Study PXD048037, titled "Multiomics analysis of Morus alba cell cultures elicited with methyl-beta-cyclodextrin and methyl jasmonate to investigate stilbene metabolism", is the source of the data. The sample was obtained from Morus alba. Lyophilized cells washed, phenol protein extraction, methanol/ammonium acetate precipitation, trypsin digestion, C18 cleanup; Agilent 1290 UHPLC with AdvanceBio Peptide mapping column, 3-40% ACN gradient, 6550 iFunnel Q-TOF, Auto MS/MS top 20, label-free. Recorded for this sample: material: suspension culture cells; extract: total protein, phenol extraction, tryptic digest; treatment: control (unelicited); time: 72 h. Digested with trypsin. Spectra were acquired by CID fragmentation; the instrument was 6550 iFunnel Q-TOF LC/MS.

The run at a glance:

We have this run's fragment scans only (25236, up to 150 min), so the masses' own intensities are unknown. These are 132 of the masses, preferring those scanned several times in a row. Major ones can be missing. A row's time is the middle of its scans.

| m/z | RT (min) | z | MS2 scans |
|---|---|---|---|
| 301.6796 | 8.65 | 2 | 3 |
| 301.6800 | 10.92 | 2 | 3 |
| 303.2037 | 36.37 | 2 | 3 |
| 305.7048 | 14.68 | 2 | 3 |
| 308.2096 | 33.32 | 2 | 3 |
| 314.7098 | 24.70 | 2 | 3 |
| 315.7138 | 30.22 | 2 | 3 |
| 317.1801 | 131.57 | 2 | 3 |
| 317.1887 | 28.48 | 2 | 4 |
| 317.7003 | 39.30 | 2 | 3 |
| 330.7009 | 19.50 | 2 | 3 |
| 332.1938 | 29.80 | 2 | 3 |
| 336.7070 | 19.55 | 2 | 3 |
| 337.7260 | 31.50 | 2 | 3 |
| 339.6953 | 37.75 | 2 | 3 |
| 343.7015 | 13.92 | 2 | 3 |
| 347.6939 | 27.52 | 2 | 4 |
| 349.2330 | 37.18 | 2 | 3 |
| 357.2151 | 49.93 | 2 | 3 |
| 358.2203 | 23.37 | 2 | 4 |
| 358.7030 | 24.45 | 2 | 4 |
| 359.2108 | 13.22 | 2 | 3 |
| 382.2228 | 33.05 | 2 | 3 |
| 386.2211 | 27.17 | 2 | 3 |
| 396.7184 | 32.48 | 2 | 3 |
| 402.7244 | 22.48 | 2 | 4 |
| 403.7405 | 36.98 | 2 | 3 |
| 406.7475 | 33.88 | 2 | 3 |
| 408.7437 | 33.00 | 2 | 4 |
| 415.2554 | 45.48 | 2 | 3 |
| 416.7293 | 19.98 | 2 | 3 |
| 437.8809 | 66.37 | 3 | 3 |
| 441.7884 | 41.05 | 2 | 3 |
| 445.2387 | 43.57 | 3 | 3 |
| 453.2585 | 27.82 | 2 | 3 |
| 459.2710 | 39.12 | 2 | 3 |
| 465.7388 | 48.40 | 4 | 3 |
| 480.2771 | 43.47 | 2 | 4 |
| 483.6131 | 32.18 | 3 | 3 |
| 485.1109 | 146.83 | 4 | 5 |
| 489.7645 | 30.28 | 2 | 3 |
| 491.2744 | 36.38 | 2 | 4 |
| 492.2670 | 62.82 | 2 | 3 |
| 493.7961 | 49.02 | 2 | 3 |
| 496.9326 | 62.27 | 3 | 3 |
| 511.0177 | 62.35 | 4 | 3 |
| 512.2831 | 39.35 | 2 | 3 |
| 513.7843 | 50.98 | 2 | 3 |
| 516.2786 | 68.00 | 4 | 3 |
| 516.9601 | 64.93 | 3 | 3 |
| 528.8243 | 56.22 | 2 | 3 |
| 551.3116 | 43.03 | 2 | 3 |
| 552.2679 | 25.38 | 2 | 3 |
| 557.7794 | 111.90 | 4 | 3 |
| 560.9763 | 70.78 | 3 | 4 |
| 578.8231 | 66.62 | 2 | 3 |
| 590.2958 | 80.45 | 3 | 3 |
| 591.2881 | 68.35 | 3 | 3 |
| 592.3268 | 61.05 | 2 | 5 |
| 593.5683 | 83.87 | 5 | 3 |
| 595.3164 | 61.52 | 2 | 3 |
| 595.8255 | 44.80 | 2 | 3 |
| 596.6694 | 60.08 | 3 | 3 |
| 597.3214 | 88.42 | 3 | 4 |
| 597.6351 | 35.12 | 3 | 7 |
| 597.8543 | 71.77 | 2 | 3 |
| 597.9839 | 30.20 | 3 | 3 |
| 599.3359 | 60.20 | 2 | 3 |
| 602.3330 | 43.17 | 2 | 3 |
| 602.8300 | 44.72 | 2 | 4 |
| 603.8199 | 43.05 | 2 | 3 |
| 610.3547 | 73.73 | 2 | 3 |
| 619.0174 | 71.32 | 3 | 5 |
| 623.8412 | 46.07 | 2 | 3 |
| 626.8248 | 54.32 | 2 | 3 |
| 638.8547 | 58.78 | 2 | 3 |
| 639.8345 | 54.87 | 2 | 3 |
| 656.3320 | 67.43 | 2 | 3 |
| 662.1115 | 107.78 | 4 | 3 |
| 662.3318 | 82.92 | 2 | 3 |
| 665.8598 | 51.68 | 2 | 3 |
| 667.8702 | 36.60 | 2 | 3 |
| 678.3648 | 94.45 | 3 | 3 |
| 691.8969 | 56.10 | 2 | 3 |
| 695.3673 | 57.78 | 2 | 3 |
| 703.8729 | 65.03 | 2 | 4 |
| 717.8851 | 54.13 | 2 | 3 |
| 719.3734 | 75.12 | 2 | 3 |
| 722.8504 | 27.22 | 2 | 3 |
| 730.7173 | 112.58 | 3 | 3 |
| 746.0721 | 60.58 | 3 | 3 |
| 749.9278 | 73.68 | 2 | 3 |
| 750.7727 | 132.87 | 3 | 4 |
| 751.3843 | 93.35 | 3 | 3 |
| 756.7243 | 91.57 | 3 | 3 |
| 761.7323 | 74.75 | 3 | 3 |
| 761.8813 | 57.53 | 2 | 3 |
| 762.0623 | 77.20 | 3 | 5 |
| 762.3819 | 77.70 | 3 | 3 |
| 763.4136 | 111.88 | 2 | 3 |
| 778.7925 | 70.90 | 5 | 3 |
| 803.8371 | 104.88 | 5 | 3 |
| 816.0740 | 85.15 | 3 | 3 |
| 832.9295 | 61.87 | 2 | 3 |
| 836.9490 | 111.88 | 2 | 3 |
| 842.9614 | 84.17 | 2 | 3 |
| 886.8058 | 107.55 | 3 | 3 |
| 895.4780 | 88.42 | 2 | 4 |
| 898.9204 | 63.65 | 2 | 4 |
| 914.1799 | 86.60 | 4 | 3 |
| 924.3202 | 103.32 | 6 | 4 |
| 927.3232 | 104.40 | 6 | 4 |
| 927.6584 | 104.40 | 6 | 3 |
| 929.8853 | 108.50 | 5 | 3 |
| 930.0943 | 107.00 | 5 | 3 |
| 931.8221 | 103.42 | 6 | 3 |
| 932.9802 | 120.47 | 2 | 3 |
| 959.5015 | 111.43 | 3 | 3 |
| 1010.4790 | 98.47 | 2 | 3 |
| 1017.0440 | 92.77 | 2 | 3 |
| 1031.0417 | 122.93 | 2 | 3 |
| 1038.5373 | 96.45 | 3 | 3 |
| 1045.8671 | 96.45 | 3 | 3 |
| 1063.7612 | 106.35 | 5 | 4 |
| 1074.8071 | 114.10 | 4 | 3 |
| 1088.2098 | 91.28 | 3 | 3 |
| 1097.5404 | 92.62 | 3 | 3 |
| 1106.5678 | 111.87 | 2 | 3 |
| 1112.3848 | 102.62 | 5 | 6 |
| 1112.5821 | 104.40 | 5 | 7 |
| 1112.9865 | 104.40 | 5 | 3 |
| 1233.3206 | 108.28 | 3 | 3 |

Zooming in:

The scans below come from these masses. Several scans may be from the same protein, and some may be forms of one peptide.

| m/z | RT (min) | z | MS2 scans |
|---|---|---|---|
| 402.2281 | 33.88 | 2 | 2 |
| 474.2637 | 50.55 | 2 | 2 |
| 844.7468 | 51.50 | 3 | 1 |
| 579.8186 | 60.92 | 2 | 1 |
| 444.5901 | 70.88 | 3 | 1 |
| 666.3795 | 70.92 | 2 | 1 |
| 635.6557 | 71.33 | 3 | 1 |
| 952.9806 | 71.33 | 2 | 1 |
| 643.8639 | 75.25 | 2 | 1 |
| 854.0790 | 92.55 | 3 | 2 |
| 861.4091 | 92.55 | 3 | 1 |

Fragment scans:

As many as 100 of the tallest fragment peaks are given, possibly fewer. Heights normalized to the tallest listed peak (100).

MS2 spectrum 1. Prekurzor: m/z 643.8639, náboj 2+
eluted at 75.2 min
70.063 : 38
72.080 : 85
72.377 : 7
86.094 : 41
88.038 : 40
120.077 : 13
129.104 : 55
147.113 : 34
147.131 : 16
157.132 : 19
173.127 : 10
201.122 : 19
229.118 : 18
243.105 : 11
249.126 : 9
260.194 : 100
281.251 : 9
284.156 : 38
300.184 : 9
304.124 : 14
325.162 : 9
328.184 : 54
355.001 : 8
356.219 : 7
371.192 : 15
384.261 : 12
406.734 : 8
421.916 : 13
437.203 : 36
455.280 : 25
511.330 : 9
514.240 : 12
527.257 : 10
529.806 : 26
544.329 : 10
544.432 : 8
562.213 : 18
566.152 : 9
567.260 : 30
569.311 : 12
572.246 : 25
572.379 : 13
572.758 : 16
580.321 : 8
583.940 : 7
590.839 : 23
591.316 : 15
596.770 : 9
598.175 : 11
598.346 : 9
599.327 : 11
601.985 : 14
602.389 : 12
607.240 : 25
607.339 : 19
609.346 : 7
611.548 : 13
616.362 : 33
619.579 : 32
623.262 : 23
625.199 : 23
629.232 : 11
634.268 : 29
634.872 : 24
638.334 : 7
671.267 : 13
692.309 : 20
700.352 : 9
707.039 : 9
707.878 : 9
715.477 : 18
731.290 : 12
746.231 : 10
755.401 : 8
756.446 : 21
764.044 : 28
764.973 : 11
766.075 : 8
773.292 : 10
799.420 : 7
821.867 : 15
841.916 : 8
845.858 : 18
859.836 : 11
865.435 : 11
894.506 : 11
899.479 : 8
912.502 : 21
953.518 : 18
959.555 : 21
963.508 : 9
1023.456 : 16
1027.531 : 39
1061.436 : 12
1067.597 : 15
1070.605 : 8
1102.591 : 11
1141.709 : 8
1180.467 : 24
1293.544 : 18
Fragment matches: [(147.11, "y1 +K"), (260.19, "y2 +L"), (602.39, "y5 +KVD"), (715.48, "y6 +L"), (959.56, "y8 +ED"), (529.81, "y9^2+ +V"), (229.12, "b2 +(+27.99)-SI"), (328.18, "b3 +V"), (572.25, "b5 +ED"), (912.50, "b8 +LKV"), (1027.53, "b9 +D"), (129.10, "y1-H2O"), (894.51, "b8-H2O"), (88.04, "a1"), (201.12, "a2"), (72.08, "immonium V"), (86.09, "immonium L/I")]
Best hit: (+27.99)-SIVEDLKVDLK
Certainty: 0.55
Alternative assignments: S(+27.99)IVEDLKVDLK (confidence 0.30)
The doubt is over which residue is modified.
From: RACK1-like protein (A0A192GQJ1, Morus notabilis)

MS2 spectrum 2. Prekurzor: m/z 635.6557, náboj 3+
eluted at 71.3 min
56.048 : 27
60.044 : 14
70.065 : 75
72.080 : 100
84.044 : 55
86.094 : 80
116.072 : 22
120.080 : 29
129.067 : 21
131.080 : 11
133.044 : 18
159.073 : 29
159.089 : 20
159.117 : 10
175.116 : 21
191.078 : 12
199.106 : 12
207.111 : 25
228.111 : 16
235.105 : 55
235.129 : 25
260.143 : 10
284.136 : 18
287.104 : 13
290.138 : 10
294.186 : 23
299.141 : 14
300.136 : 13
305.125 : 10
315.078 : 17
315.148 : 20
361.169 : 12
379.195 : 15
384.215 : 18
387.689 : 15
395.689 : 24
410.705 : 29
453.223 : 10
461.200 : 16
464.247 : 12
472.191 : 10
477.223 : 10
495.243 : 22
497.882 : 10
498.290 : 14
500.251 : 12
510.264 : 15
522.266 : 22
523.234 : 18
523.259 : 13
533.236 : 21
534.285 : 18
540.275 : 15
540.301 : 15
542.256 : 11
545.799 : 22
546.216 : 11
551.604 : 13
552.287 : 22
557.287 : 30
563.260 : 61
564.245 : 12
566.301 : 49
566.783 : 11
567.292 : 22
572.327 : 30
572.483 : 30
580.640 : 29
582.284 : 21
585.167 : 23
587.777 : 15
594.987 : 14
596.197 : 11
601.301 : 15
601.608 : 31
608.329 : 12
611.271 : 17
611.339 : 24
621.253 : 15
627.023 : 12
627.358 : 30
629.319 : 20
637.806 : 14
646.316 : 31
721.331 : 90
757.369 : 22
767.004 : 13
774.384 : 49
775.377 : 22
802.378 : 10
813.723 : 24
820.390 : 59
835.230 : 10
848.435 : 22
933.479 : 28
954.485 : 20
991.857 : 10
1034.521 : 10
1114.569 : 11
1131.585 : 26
Fragment matches: [(175.12, "y1 +R"), (563.26, "y4 +SWD"), (721.33, "y6 +SA"), (361.17, "y6^2+"), (820.39, "y7 +V"), (410.71, "y7^2+"), (933.48, "y8 +I"), (1034.52, "y9 +T"), (1131.59, "y10 +P"), (566.30, "y10^2+"), (235.11, "b2 +FS"), (533.24, "b5 +PSN"), (646.32, "b6 +L"), (774.38, "b7 +Q"), (802.38, "y7-H2O"), (1114.57, "y10-NH3"), (557.29, "y10-H2O^2+"), (954.49, "b9-H2O"), (207.11, "a2"), (199.11, "internal PT"), (540.28, "internal PSNLQ"), (60.04, "immonium S"), (70.07, "immonium P"), (72.08, "immonium V"), (84.04, "immonium Q-NH3"), (86.09, "immonium L/I"), (120.08, "immonium F"), (159.09, "immonium W")]
Best hit: FSPSNLQPTIVSASWDR
Certainty: 0.99
From: RACK1-like protein (A0A192GQJ1, Morus notabilis)

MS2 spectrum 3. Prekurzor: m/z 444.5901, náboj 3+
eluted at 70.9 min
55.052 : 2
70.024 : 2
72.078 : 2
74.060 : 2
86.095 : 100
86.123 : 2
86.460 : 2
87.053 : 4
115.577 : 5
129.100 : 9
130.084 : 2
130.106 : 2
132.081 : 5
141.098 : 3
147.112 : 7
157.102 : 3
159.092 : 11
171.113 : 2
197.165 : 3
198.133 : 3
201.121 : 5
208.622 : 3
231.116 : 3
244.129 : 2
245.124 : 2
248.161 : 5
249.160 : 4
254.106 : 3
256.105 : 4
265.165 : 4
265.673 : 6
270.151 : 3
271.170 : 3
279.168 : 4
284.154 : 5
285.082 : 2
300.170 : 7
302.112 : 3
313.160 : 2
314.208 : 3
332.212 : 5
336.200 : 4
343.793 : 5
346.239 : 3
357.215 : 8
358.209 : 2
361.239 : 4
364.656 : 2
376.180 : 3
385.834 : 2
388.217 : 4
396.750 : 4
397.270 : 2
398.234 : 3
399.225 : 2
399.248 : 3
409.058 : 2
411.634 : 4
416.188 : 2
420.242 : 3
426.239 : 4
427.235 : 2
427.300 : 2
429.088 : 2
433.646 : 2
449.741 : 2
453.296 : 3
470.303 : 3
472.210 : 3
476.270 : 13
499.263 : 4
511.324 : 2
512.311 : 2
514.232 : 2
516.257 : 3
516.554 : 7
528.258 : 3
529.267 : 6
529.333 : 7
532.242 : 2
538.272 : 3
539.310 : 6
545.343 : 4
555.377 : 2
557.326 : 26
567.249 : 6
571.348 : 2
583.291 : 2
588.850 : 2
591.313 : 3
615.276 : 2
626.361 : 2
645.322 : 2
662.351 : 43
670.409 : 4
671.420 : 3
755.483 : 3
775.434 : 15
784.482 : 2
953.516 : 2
Fragment matches: [(147.11, "y1 +K"), (74.06, "y1^2+"), (248.16, "y2 +T"), (361.24, "y3 +L"), (476.27, "y4 +D"), (662.35, "y5 +W"), (775.43, "y6 +L"), (388.22, "y6^2+"), (244.13, "b2 +DK"), (557.33, "b5 +SII"), (279.17, "b5^2+"), (670.41, "b6 +L"), (129.10, "y1-H2O"), (130.08, "y1-NH3"), (115.58, "y2-H2O^2+"), (645.32, "y5-NH3"), (426.24, "b4-H2O"), (539.31, "b5-H2O"), (420.24, "b7-NH3^2+"), (953.52, "b8-H2O"), (529.33, "a5"), (201.12, "internal SI"), (300.17, "internal LW"), (302.11, "internal WD"), (314.21, "internal SII"), (86.10, "immonium L/I"), (159.09, "immonium W")]
Best hit: DKSIILWDLTK
Certainty: 0.99
From: RACK1-like protein (A0A192GQJ1, Morus notabilis)

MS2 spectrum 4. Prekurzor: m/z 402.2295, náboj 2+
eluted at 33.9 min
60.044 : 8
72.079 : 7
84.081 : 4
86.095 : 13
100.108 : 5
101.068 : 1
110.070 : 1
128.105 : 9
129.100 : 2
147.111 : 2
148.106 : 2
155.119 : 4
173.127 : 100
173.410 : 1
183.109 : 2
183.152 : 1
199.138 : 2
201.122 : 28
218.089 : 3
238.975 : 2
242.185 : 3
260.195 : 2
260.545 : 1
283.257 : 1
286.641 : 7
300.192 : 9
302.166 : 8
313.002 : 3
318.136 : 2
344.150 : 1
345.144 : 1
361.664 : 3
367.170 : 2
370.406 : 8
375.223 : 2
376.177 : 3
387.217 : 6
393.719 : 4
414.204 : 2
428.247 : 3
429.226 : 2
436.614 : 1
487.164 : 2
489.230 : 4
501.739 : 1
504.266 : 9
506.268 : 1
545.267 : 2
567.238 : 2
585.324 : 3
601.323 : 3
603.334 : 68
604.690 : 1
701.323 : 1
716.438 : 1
Fragment matches: [(147.11, "y1 +K"), (260.20, "y2 +L"), (375.22, "y3 +D"), (504.27, "y4 +E"), (603.33, "y5 +V"), (302.17, "y5^2+"), (201.12, "b2 +SI"), (300.19, "b3 +V"), (429.23, "b4 +E"), (129.10, "y1-H2O"), (242.19, "y2-H2O"), (585.32, "y5-H2O"), (183.11, "b2-H2O"), (60.04, "a1"), (173.13, "a2"), (393.72, "parent-NH3^2+"), (72.08, "immonium V"), (84.08, "immonium K-NH3"), (86.10, "immonium L/I")]
Best hit: SIVEDLK
Certainty: 0.95
From: RACK1-like protein (A0A192GQJ1, Morus notabilis)

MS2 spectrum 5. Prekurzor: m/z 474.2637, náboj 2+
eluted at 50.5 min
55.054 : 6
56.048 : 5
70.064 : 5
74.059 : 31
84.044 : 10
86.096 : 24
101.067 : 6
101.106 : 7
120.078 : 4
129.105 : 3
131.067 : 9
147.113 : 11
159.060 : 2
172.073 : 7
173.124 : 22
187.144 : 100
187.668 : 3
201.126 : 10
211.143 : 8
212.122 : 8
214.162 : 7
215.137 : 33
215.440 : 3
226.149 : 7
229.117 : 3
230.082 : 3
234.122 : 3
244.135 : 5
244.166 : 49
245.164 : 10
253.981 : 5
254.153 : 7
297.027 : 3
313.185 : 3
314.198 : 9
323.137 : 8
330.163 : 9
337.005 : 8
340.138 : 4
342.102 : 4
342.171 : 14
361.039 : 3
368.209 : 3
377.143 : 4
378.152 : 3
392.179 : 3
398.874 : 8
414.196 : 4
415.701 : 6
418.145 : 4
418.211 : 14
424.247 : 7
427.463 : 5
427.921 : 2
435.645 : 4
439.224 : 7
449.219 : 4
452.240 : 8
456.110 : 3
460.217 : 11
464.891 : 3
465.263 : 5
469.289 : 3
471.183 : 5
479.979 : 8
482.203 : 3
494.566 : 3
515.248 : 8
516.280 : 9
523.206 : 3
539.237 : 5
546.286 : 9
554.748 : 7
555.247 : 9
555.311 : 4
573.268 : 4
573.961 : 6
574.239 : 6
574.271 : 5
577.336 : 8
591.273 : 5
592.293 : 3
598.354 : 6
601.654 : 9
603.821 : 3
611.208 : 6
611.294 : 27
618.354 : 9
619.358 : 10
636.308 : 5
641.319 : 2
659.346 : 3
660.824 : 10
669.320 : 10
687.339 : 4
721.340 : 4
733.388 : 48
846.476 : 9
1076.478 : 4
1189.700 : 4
Fragment matches: [(147.11, "y1 +K"), (244.17, "y2 +P"), (618.35, "y5 +NFI"), (733.39, "y6 +D"), (846.48, "y7 +L"), (215.14, "b2 +TL"), (330.16, "b3 +D"), (591.27, "b5 +NF"), (573.27, "b5-H2O"), (687.34, "b6-NH3"), (74.06, "a1"), (187.14, "a2"), (465.26, "parent-H2O^2+"), (211.14, "internal IP"), (229.12, "internal LD"), (377.14, "internal DNF"), (70.06, "immonium P"), (86.10, "immonium L/I"), (101.11, "immonium K"), (120.08, "immonium F")]
Best hit: TLDNFIPK
Certainty: 0.99
From: Eukaryotic translation initiation factor 3 subunit J (L484_007913, W9R339, Morus notabilis)

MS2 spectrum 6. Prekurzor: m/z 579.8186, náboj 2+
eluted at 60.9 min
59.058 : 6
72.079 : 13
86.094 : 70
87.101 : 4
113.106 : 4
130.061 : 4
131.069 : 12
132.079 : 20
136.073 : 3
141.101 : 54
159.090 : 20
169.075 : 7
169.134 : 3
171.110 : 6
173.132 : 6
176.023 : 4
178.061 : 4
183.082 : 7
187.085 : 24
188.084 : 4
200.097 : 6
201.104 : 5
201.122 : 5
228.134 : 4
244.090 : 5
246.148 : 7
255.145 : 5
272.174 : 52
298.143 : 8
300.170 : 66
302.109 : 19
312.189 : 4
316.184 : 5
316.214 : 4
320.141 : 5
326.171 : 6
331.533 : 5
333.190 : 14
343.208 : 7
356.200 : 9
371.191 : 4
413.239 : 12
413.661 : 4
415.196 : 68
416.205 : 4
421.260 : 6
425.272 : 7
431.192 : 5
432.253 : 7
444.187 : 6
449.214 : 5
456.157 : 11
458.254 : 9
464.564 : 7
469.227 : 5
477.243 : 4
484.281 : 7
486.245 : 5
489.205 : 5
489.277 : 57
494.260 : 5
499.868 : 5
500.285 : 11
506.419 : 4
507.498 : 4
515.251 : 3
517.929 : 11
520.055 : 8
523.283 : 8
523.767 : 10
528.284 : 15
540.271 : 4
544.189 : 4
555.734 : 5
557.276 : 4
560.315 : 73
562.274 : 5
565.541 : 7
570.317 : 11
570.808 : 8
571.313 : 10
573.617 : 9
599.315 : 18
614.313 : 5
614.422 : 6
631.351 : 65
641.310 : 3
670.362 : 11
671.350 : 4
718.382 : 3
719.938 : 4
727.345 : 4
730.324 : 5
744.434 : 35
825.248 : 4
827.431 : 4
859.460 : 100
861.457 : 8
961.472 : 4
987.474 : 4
Fragment matches: [(333.19, "y3 +SAR"), (432.25, "y4 +V"), (489.28, "y5 +G"), (560.32, "y6 +A"), (631.35, "y7 +A"), (316.18, "y7^2+"), (744.43, "y8 +L"), (859.46, "y9 +D"), (523.28, "y10^2+ +W"), (300.17, "b2 +LW"), (415.20, "b3 +D"), (528.28, "b4 +L"), (599.32, "b5 +A"), (670.36, "b6 +A"), (272.17, "a2"), (500.29, "a4"), (570.81, "parent-H2O^2+"), (571.31, "parent-NH3^2+"), (228.13, "internal AGV"), (371.19, "internal DLAA"), (72.08, "immonium V"), (86.09, "immonium L/I"), (159.09, "immonium W")]
Best hit: LWDLAAGVSAR
Certainty: 0.99
From: RACK1-like protein (A0A192GQJ1, Morus notabilis)

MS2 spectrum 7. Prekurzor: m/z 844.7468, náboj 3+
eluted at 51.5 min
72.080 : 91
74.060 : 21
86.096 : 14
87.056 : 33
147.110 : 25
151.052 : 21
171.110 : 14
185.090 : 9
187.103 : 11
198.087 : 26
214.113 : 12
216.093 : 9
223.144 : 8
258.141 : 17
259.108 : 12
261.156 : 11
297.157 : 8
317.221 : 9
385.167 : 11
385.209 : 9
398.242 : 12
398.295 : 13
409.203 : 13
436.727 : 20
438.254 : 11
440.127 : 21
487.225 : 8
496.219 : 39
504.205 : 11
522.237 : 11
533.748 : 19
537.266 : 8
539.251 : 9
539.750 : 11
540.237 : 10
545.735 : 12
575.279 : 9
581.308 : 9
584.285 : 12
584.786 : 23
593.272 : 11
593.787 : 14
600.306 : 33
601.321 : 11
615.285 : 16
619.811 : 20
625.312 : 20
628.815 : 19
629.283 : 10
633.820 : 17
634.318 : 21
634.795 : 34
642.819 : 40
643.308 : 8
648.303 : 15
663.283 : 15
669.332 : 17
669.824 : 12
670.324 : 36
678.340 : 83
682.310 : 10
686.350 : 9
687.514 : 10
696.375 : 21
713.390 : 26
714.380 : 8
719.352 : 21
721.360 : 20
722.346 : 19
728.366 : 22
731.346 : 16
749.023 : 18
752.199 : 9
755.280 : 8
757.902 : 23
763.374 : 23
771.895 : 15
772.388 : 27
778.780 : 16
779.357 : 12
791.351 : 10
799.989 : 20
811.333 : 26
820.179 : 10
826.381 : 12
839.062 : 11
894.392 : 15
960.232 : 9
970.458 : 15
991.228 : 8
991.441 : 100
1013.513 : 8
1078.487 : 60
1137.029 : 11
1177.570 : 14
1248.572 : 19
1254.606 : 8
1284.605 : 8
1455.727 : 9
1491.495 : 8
Fragment matches: [(147.11, "y1 +K"), (74.06, "y1^2+"), (261.16, "y3 +GG"), (522.24, "y6 +CAS"), (722.35, "y8 +SL"), (779.36, "y9 +G"), (894.39, "y10 +D"), (991.44, "y11 +P"), (1078.49, "y12 +S"), (539.75, "y12^2+"), (1177.57, "y13 +V"), (1248.57, "y14 +A"), (970.46, "b10"), (642.82, "b13^2+ +NTV"), (678.34, "b14^2+ +A"), (487.23, "y11-H2O^2+"), (198.09, "b2-H2O"), (533.75, "b11-H2O^2+"), (584.29, "b12-H2O^2+"), (633.82, "b13-H2O^2+"), (634.32, "b13-NH3^2+"), (669.33, "b14-H2O^2+"), (669.82, "b14-NH3^2+"), (719.35, "b15-NH3^2+"), (87.06, "a1"), (839.06, "parent-NH3^3+"), (185.09, "internal SP"), (72.08, "immonium V"), (86.10, "immonium L/I")]
Best hit: NTLAGHGGYVNTVAVSPDGSLCASGGK
Certainty: 0.90
From: RACK1-like protein (A0A192GQJ1, Morus notabilis)

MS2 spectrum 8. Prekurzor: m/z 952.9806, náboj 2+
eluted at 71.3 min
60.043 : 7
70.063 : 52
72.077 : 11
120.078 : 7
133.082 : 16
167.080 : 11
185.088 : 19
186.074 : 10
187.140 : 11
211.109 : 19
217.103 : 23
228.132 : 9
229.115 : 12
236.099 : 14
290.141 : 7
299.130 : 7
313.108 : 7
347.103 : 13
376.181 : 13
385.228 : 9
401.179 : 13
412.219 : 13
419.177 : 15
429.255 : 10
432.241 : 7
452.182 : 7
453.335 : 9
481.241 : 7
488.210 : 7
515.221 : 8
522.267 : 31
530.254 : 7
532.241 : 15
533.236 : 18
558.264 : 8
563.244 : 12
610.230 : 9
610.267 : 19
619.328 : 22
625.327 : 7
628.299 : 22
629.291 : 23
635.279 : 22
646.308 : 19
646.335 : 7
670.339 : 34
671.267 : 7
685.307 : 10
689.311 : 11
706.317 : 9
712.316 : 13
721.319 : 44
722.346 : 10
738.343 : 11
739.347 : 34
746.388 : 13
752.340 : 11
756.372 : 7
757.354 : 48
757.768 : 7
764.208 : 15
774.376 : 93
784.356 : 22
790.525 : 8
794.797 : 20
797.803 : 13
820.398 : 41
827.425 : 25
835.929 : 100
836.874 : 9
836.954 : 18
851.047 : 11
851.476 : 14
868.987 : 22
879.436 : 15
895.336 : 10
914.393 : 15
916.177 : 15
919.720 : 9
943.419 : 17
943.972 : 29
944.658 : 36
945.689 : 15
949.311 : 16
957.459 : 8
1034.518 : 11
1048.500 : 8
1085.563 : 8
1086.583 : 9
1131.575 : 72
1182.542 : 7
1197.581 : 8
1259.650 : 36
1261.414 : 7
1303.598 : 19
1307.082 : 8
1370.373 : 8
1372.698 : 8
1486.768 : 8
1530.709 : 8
Same neutral mass as scan 2, at another charge and at about the same time. Shared peaks include that scan's b5, b6, b7, y6, y7, y9 and y10.
Fragment matches: [(290.14, "y2 +DR"), (721.32, "y6"), (820.40, "y7 +V"), (1034.52, "y9 +TI"), (1131.58, "y10 +P"), (1259.65, "y11 +Q"), (1372.70, "y12 +L"), (1486.77, "y13 +N"), (835.93, "y15^2+ +PS"), (879.44, "y16^2+ +S"), (533.24, "b5"), (646.31, "b6 +L"), (774.38, "b7 +Q"), (1085.56, "b10 +PTI"), (827.43, "y15-NH3^2+"), (401.18, "b4-H2O"), (515.22, "b5-H2O"), (628.30, "b6-H2O"), (629.29, "b6-NH3"), (756.37, "b7-H2O"), (757.35, "b7-NH3"), (943.97, "parent-H2O^2+"), (228.13, "internal NL"), (412.22, "internal PSNL"), (60.04, "immonium S"), (70.06, "immonium P")]
Best hit: FSPSNLQPTIVSASWDR
Certainty: 0.99
From: RACK1-like protein (A0A192GQJ1, Morus notabilis)

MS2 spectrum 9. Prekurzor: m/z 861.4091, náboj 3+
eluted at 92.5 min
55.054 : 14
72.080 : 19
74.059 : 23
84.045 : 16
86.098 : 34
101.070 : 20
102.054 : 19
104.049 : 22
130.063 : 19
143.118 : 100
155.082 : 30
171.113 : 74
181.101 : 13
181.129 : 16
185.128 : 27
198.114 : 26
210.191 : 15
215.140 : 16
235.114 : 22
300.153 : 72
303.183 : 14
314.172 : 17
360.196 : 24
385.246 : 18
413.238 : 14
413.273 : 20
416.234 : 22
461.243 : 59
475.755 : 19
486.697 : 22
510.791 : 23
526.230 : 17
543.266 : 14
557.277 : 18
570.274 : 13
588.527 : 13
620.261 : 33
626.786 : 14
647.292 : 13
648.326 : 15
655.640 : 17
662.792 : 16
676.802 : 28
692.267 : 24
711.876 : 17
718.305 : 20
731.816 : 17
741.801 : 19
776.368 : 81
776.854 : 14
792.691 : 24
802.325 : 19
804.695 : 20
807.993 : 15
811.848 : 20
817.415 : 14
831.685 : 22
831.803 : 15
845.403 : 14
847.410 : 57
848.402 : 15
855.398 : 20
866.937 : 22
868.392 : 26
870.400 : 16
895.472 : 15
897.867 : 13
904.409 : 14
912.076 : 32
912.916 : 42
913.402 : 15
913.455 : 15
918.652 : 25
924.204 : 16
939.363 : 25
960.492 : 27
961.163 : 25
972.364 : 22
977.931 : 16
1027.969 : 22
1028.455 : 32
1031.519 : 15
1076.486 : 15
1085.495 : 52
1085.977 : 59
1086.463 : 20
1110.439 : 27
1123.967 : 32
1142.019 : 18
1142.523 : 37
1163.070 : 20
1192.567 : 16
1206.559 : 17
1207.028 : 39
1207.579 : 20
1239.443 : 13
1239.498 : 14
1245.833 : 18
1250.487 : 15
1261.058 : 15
Fragment matches: [(303.18, "y2 +QR"), (360.20, "y3 +G"), (461.24, "y4 +T"), (776.37, "y6 +EW"), (847.41, "y7 +A"), (960.49, "y8 +L"), (1031.52, "y9 +A"), (912.92, "y17^2+"), (1027.97, "y19^2+ +TE"), (1085.50, "y20^2+ +D"), (1142.02, "y21^2+ +L"), (1206.56, "y22^2+ +E"), (171.11, "b2 +AV"), (300.15, "b3 +E"), (413.24, "b4 +L"), (845.40, "b8"), (1239.50, "b12"), (543.27, "y10-NH3^2+"), (904.41, "y17-NH3^2+"), (1076.49, "y20-H2O^2+"), (143.12, "a2"), (385.25, "a4"), (855.40, "parent-H2O^3+"), (314.17, "internal LAE"), (72.08, "immonium V"), (74.06, "immonium T"), (84.05, "immonium E-H2O"), (86.10, "immonium L/I"), (101.07, "immonium Q"), (102.05, "immonium E"), (1142.52, "y21^2+ 13C")]
Best hit: AVELDTESDGAEIQAALAEWTGQR + a sodium ion in place of a proton (+21.982 Da) (site open)
Certainty: 0.90
From: Glutaredoxin (L484_020532, W9SBA6, Morus notabilis)

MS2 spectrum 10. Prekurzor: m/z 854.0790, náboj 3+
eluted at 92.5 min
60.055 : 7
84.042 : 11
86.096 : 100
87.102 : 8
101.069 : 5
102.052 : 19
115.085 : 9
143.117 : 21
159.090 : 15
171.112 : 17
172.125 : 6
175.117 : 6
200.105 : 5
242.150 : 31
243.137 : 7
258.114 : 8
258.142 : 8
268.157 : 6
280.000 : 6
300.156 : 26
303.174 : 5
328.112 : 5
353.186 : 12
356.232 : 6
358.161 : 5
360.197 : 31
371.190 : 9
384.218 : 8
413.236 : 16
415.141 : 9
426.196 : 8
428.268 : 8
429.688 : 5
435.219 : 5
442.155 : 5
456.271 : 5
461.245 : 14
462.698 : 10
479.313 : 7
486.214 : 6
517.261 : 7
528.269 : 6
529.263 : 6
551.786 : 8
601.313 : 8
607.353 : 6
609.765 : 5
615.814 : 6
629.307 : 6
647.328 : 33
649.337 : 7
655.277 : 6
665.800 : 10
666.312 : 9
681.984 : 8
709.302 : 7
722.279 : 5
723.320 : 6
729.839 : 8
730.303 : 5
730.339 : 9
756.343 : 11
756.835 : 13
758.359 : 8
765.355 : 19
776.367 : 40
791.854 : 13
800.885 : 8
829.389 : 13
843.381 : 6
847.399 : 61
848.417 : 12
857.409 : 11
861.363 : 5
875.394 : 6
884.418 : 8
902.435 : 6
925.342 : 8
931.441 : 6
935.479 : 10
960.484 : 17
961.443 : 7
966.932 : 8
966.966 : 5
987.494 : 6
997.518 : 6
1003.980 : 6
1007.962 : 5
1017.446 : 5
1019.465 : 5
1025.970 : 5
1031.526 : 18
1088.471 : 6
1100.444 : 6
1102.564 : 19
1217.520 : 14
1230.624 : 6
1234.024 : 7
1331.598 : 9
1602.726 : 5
Against scan 9, this peptide measures about 21.99 Da lighter. The peaks in common include scan 9's b4, y2, y3, y4, y6, y7, y8 and y9. Moved by the same mass: that scan's b12 to 1217.52.
Fragment matches: [(175.12, "y1 +R"), (303.17, "y2 +Q"), (360.20, "y3 +G"), (461.25, "y4 +T"), (647.33, "y5 +W"), (776.37, "y6 +E"), (847.40, "y7 +A"), (960.48, "y8 +L"), (1031.53, "y9 +A"), (1102.56, "y10 +A"), (551.79, "y10^2+"), (1230.62, "y11 +Q"), (615.81, "y11^2+"), (171.11, "b2 +AV"), (300.16, "b3 +E"), (413.24, "b4 +L"), (528.27, "b5 +D"), (629.31, "b6 +T"), (758.36, "b7 +E"), (1017.45, "b10 +SDG"), (1088.47, "b11 +A"), (1217.52, "b12 +E"), (829.39, "y7-H2O"), (1007.96, "y19-H2O^2+"), (143.12, "a2"), (848.42, "parent-NH3^3+"), (200.11, "internal QA"), (242.15, "internal IQ"), (358.16, "internal ELD"), (371.19, "internal EIQ"), (86.10, "immonium L/I"), (101.07, "immonium Q"), (159.09, "immonium W")]
Best hit: AVELDTESDGAEIQAALAEWTGQR
Certainty: 0.99
From: Glutaredoxin (L484_020532, W9SBA6, Morus notabilis)

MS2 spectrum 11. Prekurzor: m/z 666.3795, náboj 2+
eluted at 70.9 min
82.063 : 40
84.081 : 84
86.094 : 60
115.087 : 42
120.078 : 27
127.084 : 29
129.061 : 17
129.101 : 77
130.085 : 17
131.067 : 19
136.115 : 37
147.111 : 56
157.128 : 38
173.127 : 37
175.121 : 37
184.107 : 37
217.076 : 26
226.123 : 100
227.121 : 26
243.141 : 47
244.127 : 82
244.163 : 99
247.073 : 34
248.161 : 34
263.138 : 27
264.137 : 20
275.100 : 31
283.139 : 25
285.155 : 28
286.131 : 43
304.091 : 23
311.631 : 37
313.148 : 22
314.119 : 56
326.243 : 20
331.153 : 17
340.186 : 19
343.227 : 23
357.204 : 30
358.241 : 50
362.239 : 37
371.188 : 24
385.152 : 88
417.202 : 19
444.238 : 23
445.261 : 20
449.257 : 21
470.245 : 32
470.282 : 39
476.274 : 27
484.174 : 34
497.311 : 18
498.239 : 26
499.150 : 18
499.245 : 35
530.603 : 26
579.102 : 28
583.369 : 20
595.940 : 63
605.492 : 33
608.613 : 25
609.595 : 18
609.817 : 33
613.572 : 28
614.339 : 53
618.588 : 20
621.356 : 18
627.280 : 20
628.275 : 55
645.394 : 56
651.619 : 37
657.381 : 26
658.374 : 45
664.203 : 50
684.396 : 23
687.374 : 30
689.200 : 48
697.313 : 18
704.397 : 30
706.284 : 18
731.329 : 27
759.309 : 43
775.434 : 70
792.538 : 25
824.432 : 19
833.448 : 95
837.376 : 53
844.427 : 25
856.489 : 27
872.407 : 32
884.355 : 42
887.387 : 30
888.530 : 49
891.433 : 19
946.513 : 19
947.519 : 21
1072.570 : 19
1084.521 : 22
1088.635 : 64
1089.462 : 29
The same neutral mass as scan 3, in a different charge state and at about the same time. Shared peaks include that scan's b2, y1, y2, y4 and y6.
Fragment matches: [(147.11, "y1 +K"), (248.16, "y2 +T"), (476.27, "y4 +DL"), (775.43, "y6 +LW"), (888.53, "y7 +I"), (1088.64, "y9 +SI"), (244.13, "b2 +DK"), (444.24, "b4 +SI"), (856.49, "b7 +ILW"), (129.10, "y1-H2O"), (130.09, "y1-NH3"), (226.12, "b2-H2O"), (313.15, "b3-H2O"), (657.38, "parent-H2O^2+"), (84.08, "immonium K-NH3"), (86.09, "immonium L/I")]
Best hit: DKSIILWDLTK
Certainty: 0.98
From: RACK1-like protein (A0A192GQJ1, Morus notabilis)

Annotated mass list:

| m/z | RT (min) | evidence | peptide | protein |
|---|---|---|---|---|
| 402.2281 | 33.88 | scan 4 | SIVEDLK | RACK1-like protein (A0A192GQJ1) |
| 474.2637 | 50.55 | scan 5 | TLDNFIPK | Eukaryotic translation initiation factor 3 subunit J (W9R339) |
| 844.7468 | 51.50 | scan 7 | NTLAGHGGYVNTVAVSPDGSLCASGGK | RACK1-like protein (A0A192GQJ1) |
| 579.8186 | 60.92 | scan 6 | LWDLAAGVSAR | RACK1-like protein (A0A192GQJ1) |
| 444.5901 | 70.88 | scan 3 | DKSIILWDLTK | RACK1-like protein (A0A192GQJ1) |
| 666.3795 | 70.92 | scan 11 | DKSIILWDLTK | RACK1-like protein (A0A192GQJ1) |
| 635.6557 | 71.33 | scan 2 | FSPSNLQPTIVSASWDR | RACK1-like protein (A0A192GQJ1) |
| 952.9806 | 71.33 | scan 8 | FSPSNLQPTIVSASWDR | RACK1-like protein (A0A192GQJ1) |
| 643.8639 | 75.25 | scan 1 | (+27.99)-SIVEDLKVDLK (site uncertain) | RACK1-like protein (A0A192GQJ1) |
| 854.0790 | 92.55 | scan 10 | AVELDTESDGAEIQAALAEWTGQR | Glutaredoxin (W9SBA6) |
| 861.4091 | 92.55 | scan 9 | AVELDTESDGAEIQAALAEWTGQR with a sodium ion in place of a proton (+21.982 Da); the site is not settled | Glutaredoxin (W9SBA6) |

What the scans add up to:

- Scans 1, 2, 3, 4, 6, 7, 8 and 11: 6 peptides of RACK1-like protein (A0A192GQJ1, Morus notabilis). These scans cover residues 38-48, 90-100, 160-176, 190-216 and 269-279 of its 330 residues.